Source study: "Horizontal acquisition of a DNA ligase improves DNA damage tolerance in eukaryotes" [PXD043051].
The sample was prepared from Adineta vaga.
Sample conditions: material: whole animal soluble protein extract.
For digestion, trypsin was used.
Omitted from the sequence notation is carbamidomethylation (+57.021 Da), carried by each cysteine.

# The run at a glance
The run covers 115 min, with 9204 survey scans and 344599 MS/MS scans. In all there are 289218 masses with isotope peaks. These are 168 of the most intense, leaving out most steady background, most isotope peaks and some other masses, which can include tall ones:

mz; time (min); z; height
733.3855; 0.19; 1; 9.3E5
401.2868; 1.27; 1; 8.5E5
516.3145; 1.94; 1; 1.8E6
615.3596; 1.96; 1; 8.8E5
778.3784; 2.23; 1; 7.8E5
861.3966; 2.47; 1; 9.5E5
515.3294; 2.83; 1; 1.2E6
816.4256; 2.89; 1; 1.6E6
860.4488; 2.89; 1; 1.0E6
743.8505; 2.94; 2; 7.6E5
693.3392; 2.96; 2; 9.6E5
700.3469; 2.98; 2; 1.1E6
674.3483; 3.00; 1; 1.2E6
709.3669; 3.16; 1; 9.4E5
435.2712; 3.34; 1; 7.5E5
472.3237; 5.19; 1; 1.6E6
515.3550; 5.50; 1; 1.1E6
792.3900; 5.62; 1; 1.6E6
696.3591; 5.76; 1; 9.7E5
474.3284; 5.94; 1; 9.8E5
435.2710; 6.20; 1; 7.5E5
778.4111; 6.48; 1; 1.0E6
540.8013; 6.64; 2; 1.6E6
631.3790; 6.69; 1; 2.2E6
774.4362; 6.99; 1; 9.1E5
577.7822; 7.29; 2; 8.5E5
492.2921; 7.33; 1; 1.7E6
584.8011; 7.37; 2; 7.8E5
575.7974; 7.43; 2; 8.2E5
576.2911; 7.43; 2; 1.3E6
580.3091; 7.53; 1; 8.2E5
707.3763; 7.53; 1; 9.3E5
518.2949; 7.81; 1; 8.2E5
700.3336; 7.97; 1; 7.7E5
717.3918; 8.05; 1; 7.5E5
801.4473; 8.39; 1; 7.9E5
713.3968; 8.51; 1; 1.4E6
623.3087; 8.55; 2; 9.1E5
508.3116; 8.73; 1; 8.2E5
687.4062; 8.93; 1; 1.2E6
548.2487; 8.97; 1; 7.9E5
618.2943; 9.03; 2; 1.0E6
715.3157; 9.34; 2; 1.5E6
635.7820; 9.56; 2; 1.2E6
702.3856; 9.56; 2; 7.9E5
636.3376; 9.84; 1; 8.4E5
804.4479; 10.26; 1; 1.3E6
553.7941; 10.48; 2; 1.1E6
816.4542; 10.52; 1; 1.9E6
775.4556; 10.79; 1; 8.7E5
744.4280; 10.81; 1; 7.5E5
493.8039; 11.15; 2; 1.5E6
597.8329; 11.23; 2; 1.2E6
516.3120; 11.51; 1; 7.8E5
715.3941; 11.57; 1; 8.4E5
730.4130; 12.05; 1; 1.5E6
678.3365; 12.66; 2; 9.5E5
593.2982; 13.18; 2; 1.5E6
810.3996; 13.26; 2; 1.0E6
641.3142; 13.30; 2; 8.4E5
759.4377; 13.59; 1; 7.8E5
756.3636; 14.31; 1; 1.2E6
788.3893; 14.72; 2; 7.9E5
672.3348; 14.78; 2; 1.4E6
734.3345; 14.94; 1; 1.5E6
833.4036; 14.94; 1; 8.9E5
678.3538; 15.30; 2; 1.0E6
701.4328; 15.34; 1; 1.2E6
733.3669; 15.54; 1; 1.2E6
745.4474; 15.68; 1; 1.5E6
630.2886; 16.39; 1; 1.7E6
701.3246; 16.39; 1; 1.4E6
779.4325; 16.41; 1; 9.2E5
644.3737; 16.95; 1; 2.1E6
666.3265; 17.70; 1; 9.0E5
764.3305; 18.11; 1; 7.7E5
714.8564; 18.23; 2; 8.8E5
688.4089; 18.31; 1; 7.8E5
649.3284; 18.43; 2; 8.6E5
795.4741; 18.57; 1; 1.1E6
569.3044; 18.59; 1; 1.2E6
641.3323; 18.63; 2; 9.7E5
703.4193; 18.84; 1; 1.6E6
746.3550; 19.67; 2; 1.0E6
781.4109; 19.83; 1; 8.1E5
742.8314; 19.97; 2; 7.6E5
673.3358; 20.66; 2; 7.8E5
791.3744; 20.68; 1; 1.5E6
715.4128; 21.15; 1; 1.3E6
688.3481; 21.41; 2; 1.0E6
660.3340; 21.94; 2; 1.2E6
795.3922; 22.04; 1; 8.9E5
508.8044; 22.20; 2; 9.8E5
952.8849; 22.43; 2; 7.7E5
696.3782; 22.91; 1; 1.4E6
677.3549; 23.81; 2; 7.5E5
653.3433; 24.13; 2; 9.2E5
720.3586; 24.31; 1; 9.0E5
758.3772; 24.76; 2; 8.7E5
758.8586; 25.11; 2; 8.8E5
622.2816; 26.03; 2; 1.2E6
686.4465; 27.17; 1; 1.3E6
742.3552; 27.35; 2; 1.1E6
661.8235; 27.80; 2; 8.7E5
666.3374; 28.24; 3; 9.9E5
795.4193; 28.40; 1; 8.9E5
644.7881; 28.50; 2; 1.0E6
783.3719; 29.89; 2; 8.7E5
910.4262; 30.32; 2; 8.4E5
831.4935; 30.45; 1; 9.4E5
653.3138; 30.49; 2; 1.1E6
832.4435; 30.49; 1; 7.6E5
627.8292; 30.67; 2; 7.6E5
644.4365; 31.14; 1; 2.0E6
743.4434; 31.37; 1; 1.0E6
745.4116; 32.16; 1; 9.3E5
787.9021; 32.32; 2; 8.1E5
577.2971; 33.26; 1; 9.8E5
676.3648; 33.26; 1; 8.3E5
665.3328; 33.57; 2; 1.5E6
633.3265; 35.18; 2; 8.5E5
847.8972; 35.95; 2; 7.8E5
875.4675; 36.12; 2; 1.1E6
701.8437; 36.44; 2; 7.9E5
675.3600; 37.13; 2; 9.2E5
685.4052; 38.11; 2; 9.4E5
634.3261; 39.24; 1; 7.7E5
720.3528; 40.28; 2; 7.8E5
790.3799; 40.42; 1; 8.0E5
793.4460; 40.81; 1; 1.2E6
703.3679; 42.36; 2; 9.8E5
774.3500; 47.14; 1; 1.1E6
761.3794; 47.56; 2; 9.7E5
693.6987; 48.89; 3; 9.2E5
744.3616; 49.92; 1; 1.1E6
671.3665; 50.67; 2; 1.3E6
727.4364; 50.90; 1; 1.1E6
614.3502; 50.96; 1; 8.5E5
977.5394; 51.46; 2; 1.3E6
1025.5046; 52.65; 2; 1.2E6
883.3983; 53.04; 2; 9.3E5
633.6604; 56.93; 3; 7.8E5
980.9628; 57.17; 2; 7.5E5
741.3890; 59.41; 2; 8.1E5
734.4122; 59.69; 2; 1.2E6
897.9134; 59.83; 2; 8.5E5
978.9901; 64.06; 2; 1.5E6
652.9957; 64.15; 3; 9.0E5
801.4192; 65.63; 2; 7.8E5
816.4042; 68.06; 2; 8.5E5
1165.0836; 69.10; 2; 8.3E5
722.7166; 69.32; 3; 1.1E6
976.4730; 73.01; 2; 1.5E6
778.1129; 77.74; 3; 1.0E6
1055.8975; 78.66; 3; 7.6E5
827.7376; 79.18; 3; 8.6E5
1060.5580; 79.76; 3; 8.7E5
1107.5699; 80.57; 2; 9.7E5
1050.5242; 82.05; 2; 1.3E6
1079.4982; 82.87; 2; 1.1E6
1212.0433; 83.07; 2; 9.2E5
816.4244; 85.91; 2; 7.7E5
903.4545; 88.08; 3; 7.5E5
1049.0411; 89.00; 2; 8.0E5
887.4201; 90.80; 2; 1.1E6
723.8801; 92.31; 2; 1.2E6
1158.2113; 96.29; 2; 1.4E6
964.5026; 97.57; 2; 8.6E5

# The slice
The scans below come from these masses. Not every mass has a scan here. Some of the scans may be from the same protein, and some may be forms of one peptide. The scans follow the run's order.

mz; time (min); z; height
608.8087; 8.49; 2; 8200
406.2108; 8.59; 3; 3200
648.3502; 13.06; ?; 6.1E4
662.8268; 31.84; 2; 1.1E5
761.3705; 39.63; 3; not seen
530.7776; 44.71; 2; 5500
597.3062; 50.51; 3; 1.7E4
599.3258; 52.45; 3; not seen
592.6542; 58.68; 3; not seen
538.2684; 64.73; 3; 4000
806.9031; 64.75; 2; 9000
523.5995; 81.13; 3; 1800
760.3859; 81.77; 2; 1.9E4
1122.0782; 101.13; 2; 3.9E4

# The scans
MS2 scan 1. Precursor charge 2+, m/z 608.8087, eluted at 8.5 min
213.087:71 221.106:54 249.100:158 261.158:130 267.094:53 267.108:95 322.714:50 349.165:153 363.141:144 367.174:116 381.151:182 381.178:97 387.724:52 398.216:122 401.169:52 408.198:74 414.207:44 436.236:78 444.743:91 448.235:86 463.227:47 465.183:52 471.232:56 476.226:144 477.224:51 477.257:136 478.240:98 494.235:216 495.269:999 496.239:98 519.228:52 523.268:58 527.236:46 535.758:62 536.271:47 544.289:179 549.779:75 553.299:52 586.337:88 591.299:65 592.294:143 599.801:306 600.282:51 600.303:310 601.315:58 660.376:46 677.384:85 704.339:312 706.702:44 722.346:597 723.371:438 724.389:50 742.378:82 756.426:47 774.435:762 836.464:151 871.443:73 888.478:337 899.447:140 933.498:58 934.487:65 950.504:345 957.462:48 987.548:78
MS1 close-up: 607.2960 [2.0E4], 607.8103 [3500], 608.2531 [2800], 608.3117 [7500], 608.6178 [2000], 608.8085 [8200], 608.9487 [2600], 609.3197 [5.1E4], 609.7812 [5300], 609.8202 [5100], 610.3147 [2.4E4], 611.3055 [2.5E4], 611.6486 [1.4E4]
Top hit: EHNLLDPHNK
Confidence: 99%
Protein: Uncharacterized protein (EDS130_LOCUS44009, A0A814W0G6, Adineta ricciae)
Ion assignments: internal-DP 213.09; b2-H2O 249.10; y2 261.16; b2 267.11; internal-PHN 349.17; b3-H2O 363.14; b3 381.15; y3 398.22; internal-LDPH 463.23; b4-H2O 476.23; y4-H2O 477.26; y4-NH3 478.24; b4 494.24; y4 495.27; b9-NH3^2 527.24; b9^2 535.76; y9^2 544.29; y5-H2O 592.29; parent-H2O^2 599.80; parent-NH3^2 600.30; b6-H2O 704.34; b6 722.35; y6 723.37; y7 836.46; y8 950.50

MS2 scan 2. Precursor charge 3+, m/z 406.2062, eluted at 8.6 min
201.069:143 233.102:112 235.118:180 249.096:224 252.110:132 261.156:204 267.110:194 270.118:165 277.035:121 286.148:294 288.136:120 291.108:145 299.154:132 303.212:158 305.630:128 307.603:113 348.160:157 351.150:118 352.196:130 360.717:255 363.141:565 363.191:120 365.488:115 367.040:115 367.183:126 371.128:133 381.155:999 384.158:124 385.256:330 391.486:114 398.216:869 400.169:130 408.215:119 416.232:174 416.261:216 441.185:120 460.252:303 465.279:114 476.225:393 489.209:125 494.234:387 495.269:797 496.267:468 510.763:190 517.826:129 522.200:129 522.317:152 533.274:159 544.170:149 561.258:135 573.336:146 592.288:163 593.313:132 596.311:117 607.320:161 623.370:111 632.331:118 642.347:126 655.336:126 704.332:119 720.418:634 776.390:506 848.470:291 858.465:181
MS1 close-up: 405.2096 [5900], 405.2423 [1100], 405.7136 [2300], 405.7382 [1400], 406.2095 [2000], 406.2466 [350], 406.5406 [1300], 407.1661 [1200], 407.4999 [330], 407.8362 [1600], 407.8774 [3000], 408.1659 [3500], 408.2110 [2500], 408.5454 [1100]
Same neutral mass as scan 1, in a different charge state and at about the same time. Shared peaks include scan 1's b2, b3, b4, y2, y3 and y4.
Top hit: EHNLLDPHNK
Confidence: 99%
Protein: Uncharacterized protein (EDS130_LOCUS44009, A0A814W0G6, Adineta ricciae)
Ion assignments: b2-H2O 249.10; y2 261.16; b2 267.11; b3-H2O 363.14; b3 381.16; y3 398.22; b4-H2O 476.23; b4 494.23; y4 495.27; y5-H2O 592.29; b5 607.32; b6-H2O 704.33

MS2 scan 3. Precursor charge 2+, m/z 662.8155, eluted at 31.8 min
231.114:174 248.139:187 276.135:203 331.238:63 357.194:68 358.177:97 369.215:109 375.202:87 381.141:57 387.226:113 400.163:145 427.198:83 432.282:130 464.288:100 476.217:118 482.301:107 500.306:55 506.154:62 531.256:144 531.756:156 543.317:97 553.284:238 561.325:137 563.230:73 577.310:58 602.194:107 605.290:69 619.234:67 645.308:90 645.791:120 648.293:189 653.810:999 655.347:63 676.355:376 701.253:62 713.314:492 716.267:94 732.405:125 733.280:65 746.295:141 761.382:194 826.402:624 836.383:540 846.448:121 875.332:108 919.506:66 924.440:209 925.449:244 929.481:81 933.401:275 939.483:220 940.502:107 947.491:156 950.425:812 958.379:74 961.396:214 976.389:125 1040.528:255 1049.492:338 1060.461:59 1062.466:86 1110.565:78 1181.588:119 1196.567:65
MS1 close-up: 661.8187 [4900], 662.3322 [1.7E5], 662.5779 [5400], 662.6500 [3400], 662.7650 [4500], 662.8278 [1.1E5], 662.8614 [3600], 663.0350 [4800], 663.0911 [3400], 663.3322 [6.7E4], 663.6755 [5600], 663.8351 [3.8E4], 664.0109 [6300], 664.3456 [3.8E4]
Top hit: QFVNCDETLAK
Confidence: 99%
Protein: a variant or close relative of Uncharacterized protein (EDS130_LOCUS44009, A0A814W0G6, Adineta ricciae)
Ion assignments: a2 248.14; b2 276.14; y3 331.24; b3-H2O 357.19; b3-NH3 358.18; b3 375.20; y4 432.28; internal-CDET 506.15; y5-H2O 543.32; y5 561.33; parent-H2O^2 653.81; y6 676.36; b6-H2O 746.30; y7 836.38; b7-H2O 875.33; y8-NH3 933.40; y8 950.43; b8-H2O 976.39; y9 1049.49; y10 1196.57

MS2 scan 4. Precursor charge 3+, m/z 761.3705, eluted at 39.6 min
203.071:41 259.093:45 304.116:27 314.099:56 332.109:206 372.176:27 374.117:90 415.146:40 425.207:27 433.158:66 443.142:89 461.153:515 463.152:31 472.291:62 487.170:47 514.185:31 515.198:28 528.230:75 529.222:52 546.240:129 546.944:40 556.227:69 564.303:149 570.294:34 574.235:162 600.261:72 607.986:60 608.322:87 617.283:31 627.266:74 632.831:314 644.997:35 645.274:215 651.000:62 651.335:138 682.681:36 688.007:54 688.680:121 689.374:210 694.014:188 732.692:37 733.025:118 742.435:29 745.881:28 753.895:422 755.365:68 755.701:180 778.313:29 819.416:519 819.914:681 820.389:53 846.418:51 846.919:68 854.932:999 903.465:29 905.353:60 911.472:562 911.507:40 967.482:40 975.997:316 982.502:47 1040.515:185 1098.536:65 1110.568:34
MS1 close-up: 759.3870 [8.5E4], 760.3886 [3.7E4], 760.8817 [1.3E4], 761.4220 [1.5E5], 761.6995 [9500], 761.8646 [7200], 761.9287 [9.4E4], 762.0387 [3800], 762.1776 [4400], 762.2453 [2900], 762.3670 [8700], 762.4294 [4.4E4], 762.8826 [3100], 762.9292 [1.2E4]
Top hit: SDEELAMEIHQQENRPSLR
Confidence: 99%
Protein: Uncharacterized protein (EDS130_LOCUS44009, A0A814W0G6, Adineta ricciae)
Ion assignments: internal-EE 259.09; a3 304.12; b3-H2O 314.10; b3 332.11; internal-EEL 372.18; internal-DEE 374.12; a4 433.16; b4-H2O 443.14; b4 461.15; y4 472.29; a5 546.24; b5-H2O 556.23; y9^2 564.30; b5 574.24; a6 617.28; b6-H2O 627.27; y10^2 632.83; b6 645.27; y16^3 651.00; y16^3+i 651.34; y11^2 689.37; y17^3 694.01; y6 742.44; y12^2 753.90; parent-H2O^3 755.37; parent-NH3^3 755.70; y13^2 819.42; y13^2+i 819.91; y14-NH3^2 846.42; y14-NH3^2+i 846.92; y14^2 854.93; b8 905.35; y15^2 911.47; y16-NH3^2 967.48; y16^2 976.00; y8-NH3 982.50; y17^2 1040.52; y9-NH3 1110.57

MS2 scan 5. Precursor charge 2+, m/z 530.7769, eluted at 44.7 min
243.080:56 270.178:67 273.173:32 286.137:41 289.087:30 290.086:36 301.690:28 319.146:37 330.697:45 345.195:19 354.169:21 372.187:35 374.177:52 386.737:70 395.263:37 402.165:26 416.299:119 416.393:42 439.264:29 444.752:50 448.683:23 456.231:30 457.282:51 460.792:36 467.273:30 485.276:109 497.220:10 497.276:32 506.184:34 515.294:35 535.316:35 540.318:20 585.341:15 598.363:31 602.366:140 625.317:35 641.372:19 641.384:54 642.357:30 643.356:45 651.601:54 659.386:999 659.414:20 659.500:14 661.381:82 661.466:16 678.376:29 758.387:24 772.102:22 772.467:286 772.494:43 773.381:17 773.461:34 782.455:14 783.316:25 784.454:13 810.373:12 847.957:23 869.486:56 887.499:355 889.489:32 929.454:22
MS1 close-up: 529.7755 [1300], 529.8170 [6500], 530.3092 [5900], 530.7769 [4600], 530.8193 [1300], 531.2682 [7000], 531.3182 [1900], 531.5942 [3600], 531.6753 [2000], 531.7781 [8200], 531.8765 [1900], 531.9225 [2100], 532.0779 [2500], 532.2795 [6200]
Top hit: [+42.0106]-MDIGADKLR
Confidence: 98%
Protein: Uncharacterized protein (EDS130_LOCUS44009, A0A814W0G6, Adineta ricciae)
Ion assignments: b2 289.09; y5^2 301.69; internal-GADK 372.19; a3 374.18; y7^2 386.74; b3 402.17; y3 416.30; y5-NH3 585.34; y5 602.37; y6-H2O 641.37; y6-NH3 642.36; y6 659.39; y7 772.47; y8-H2O 869.49; y8 887.50

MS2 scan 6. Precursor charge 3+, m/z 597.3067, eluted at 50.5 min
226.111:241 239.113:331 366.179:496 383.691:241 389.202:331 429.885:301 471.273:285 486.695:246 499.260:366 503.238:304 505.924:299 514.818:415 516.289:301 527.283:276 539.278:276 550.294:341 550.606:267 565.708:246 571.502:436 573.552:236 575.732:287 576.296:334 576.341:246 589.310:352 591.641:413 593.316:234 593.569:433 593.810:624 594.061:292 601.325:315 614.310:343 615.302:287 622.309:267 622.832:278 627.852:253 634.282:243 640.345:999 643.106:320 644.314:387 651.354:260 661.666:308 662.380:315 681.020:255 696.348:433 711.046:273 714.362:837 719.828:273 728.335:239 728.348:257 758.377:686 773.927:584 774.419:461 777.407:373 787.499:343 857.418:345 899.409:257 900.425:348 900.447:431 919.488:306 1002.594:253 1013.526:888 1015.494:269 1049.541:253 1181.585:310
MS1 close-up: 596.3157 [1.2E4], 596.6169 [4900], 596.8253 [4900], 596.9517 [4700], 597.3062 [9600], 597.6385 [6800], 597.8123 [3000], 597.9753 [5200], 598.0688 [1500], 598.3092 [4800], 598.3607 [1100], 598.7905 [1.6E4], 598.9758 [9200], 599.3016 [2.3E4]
Top hit: no reliable match

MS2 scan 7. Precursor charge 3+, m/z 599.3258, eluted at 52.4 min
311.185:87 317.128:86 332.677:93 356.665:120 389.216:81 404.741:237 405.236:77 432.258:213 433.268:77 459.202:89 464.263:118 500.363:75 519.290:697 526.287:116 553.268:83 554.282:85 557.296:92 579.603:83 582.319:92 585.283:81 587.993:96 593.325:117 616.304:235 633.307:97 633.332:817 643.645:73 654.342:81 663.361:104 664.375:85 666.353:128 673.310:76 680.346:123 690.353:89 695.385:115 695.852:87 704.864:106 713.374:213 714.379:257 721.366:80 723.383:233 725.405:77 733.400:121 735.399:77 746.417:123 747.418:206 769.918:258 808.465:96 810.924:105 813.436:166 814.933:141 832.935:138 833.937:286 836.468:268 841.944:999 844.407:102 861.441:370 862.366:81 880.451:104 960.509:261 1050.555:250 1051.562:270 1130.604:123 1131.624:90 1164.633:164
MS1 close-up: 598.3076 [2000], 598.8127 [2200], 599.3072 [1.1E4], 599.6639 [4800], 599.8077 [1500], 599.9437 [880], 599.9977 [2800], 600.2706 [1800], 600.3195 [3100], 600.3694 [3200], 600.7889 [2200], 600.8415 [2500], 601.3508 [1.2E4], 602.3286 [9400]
Top hit: ISGLN[+0.9840]FLDIRISTAM[+15.9949]K
Confidence: 80%
Protein: SSD domain-containing protein (OKA104_LOCUS12630, A0A814F3X1, Adineta steineri), if the peptide is right
Ion assignments: y5 553.27; b10-NH3^2 557.30; y10^2 582.32; parent-H2O^3 593.33; b6-NH3 616.30; b6 633.33; y6 666.35; y12-NH3^2 704.86; y12^2 713.37; b7 746.42; y13^2 769.92; y15-H2O^2 832.94; y15^2 841.94; b8-NH3 844.41; b8 861.44; y9 1050.56; y9+i 1051.56; b10 1130.60

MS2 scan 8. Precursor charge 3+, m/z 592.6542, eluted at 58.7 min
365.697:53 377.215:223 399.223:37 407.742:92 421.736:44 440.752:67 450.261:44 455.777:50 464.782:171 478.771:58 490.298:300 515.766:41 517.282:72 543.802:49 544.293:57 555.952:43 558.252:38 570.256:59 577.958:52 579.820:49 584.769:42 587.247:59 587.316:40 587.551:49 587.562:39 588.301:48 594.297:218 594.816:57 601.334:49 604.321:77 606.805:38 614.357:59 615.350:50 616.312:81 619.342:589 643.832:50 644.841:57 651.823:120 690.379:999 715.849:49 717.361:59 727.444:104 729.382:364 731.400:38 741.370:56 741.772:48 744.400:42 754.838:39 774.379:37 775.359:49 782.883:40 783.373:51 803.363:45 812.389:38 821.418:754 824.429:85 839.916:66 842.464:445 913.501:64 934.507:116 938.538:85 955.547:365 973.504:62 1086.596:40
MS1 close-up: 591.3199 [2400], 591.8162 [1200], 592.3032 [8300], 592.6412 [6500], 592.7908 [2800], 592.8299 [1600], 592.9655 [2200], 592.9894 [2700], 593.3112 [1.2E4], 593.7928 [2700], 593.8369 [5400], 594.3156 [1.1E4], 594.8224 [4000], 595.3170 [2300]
Top hit: KKEIDDILMAEITTR
Confidence: 99%
Protein: Uncharacterized protein (EDS130_LOCUS44009, A0A814W0G6, Adineta ricciae)
Ion assignments: y3 377.22; b7^2 421.74; y4 490.30; b9^2 543.80; y5-H2O 601.33; b5 614.36; y5 619.34; b11^2 643.83; y6 690.38; b6 729.38; y7 821.42; y14^2 824.43; b7 842.46; y8 934.51; b8-NH3 938.54; b8 955.55; b9 1086.60

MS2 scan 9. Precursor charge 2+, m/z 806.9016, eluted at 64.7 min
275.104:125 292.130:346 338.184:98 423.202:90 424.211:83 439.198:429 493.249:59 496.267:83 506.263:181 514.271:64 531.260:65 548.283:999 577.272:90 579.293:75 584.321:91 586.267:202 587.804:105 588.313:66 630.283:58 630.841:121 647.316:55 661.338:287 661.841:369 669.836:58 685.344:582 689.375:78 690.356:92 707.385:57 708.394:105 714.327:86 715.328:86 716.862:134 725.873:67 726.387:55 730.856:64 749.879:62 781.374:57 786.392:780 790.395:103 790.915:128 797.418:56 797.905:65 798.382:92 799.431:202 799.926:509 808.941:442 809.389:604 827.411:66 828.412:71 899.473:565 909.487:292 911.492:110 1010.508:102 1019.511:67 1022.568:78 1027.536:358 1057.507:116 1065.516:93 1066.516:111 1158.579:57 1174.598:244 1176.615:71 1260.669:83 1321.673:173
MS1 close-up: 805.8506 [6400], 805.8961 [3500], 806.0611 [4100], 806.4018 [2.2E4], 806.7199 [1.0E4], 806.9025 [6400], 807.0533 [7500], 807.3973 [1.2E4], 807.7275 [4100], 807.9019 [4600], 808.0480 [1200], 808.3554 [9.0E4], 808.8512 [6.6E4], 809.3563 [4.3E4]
Top hit: YQFFQLTHPFER
Confidence: 99%
Protein: SSD domain-containing protein (OKA104_LOCUS12630, A0A814F3X1, Adineta steineri)
Ion assignments: b2-NH3 275.10; b2 292.13; internal-QFF 423.20; b3 439.20; y8^2 514.27; y4-NH3 531.26; y4 548.28; y9-NH3^2 579.29; b4 586.27; y9^2 587.80; y10^2 661.34; y10^2+i 661.84; y5 685.34; b5 714.33; y11-NH3^2 716.86; y6 786.39; parent-NH3^2 798.38; b6 827.41; b6+i 828.41; y7 899.47; y8-NH3 1010.51; y8 1027.54; b8 1065.52; b8+i 1066.52; y9 1174.60; y10 1321.67

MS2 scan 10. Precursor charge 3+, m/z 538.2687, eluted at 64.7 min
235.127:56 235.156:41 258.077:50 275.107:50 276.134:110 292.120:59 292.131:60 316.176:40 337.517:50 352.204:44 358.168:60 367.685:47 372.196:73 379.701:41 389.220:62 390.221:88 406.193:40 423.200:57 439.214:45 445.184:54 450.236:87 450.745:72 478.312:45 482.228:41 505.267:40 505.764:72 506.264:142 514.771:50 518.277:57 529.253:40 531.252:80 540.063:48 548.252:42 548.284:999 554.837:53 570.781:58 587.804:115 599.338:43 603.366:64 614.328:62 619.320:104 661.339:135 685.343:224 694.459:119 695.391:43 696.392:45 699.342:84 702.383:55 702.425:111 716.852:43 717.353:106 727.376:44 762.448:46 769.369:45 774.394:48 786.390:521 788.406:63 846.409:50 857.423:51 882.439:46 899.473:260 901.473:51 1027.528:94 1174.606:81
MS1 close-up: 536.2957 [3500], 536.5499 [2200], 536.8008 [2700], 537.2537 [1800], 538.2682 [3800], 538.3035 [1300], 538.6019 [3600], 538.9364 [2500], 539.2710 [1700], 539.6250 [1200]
Same neutral mass as scan 9, in a different charge state and at about the same time. The peaks in common include scan 9's y4, y5, y6, y7, y8, y9, y9^2 and y10^2.
Top hit: YQFFQLTHPFER
Confidence: 99%
Protein: SSD domain-containing protein (OKA104_LOCUS12630, A0A814F3X1, Adineta steineri)
Ion assignments: internal-QF 276.13; b2 292.13; internal-FQL 389.22; internal-QFF 423.20; y7^2 450.24; y8-H2O^2 505.27; y4-NH3 531.25; y4 548.28; y9^2 587.80; y10^2 661.34; y5 685.34; y11-NH3^2 716.85; y6-NH3 769.37; y6 786.39; y7 899.47; y8 1027.53; y9 1174.61

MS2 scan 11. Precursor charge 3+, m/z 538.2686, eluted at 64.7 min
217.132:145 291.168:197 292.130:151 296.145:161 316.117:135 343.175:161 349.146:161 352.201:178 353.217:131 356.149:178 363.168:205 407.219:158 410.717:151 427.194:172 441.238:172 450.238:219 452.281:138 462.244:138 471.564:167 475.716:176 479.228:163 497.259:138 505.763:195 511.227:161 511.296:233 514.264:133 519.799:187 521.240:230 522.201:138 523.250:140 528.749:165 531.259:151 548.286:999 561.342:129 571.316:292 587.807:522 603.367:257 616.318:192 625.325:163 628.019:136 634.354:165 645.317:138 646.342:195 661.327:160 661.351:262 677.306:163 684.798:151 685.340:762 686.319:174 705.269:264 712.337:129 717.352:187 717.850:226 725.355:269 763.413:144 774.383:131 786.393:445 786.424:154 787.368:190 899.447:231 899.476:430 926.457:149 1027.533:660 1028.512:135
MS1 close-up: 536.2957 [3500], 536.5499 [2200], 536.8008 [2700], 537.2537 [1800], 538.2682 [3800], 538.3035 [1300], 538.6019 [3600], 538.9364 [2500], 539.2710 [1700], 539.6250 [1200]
Same precursor as scan 10 and at about the same time. Shared peaks include scan 10's y4, y5, y6, y7, y7^2, y8, y9^2 and y10^2.
Top hit: YQFFQLTHPFER
Confidence: 99%
Protein: SSD domain-containing protein (OKA104_LOCUS12630, A0A814F3X1, Adineta steineri)
Ion assignments: b2 292.13; y5^2 343.18; internal-LTH 352.20; y7-H2O^2 441.24; y7^2 450.24; y8-NH3^2 505.76; internal-HPFE 511.23; y8^2 514.26; y4-NH3 531.26; y4 548.29; y9^2 587.81; y10^2 661.33; y5 685.34; y11^2 725.36; y6 786.39; y7 899.48; y8 1027.53

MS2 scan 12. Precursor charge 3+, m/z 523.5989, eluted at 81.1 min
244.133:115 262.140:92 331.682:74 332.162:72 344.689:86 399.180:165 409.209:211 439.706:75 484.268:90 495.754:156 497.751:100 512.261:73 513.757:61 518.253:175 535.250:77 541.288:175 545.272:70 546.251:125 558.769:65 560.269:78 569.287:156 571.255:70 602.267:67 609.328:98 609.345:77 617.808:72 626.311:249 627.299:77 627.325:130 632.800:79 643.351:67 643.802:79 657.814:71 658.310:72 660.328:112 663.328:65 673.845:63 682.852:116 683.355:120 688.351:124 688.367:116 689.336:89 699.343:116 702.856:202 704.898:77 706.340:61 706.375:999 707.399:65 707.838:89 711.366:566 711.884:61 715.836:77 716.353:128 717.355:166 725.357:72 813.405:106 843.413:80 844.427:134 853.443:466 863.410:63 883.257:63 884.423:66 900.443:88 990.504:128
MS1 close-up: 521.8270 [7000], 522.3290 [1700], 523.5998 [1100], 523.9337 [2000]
Top hit: FGLFNHFPSIFDK
Confidence: 99%
Protein: SSD domain-containing protein (OKA104_LOCUS12630, A0A814F3X1, Adineta steineri)
Ion assignments: y2-H2O 244.13; y2 262.14; internal-FPS 332.16; y6-H2O^2 344.69; internal-FNH 399.18; y3 409.21; y8^2 495.75; internal-LFNH 512.26; internal-PSIFD 560.27; y5 609.33; y10^2 626.31; y11-H2O^2 673.85; y11^2 682.85; y11^2+i 683.36; a6 688.35; y6-H2O 688.37; y12-NH3^2 702.86; y6 706.38; y12^2 711.37; b6 716.35; y7 853.44; b7 863.41; y8 990.50

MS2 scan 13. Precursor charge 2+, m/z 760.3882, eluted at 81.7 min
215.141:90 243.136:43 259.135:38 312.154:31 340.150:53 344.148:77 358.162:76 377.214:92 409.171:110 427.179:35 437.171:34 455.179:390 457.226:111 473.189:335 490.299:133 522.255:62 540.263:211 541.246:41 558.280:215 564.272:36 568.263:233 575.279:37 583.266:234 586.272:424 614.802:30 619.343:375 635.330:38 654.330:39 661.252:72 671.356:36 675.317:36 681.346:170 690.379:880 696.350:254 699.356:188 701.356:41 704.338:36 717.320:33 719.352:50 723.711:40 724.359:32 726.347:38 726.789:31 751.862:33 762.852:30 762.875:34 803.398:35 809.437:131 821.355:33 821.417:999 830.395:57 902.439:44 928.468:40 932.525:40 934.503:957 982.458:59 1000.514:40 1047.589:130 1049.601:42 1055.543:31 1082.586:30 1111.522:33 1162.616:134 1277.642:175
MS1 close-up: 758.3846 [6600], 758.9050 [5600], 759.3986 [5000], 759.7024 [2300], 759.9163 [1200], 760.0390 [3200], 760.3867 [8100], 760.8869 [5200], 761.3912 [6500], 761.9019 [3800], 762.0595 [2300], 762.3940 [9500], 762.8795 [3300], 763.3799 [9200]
Relative to scan 8, the neutral mass is about 256.18 Da lighter. Recurring here: that scan's y3, y4, y5, y6, y7 and y8. Moved by the same mass: scan 8's b7 to 586.27 (b5 here), b8 to 699.36 (b6 here).
Top hit: EIDDILMAEITTR
Confidence: 99%
Protein: Uncharacterized protein (EDS130_LOCUS44009, A0A814W0G6, Adineta ricciae)
Ion assignments: a2 215.14; b2 243.14; b3-H2O 340.15; internal-IDD 344.15; b3 358.16; y3 377.21; b4-H2O 455.18; internal-IDDI 457.23; b4 473.19; y4 490.30; a5 558.28; b5-H2O 568.26; b5 586.27; y5 619.34; b6-H2O 681.35; y6 690.38; b6 699.36; y7 821.42; b7 830.40; y8 934.50; y9 1047.59; y10 1162.62; y11 1277.64

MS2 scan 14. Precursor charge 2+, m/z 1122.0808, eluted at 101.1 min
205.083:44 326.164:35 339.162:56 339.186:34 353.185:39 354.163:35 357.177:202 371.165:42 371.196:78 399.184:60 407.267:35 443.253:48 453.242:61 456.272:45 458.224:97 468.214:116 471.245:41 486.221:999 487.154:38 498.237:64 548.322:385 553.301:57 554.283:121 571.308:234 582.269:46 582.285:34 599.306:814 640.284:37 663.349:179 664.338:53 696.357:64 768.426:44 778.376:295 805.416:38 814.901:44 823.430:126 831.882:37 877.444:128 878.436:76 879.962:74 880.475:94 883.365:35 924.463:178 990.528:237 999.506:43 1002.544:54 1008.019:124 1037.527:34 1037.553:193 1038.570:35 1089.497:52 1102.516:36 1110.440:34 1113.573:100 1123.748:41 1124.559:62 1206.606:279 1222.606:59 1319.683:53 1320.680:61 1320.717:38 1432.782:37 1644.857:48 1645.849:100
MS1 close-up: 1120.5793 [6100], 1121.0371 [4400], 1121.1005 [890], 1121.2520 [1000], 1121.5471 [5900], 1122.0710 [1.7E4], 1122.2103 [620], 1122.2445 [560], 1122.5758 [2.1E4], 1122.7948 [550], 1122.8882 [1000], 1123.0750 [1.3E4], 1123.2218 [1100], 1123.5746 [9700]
Top hit: no reliable match

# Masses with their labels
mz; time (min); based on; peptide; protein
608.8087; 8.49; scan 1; EHNLLDPHNK; Uncharacterized protein (A0A814W0G6)
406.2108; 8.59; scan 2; EHNLLDPHNK; Uncharacterized protein (A0A814W0G6)
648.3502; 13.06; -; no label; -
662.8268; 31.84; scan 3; QFVNCDETLAK; a variant or close relative of Uncharacterized protein (A0A814W0G6)
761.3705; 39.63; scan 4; SDEELAMEIHQQENRPSLR; Uncharacterized protein (A0A814W0G6)
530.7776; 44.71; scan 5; [+42.0106]-MDIGADKLR; Uncharacterized protein (A0A814W0G6)
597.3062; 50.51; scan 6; no label; -
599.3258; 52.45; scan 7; ISGLN[+0.9840]FLDIRISTAM[+15.9949]K (uncertain); SSD domain-containing protein (A0A814F3X1), if the peptide is right
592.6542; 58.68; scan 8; KKEIDDILMAEITTR; Uncharacterized protein (A0A814W0G6)
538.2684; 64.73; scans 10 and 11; YQFFQLTHPFER; SSD domain-containing protein (A0A814F3X1)
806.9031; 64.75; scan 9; YQFFQLTHPFER; SSD domain-containing protein (A0A814F3X1)
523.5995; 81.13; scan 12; FGLFNHFPSIFDK; SSD domain-containing protein (A0A814F3X1)
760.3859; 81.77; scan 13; EIDDILMAEITTR; Uncharacterized protein (A0A814W0G6)
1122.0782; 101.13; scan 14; no label; -

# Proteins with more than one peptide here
- Scans 1, 2, 3, 4, 5, 8 and 13: 6 peptides of Uncharacterized protein (EDS130_LOCUS44009, A0A814W0G6, Adineta ricciae) or of its close relatives.
- Scans 9, 10, 11 and 12: 2 peptides of SSD domain-containing protein (OKA104_LOCUS12630, A0A814F3X1, Adineta steineri). These scans cover residues 635-647 and 704-715 of its 1250 residues. Scan 7 may belong here too.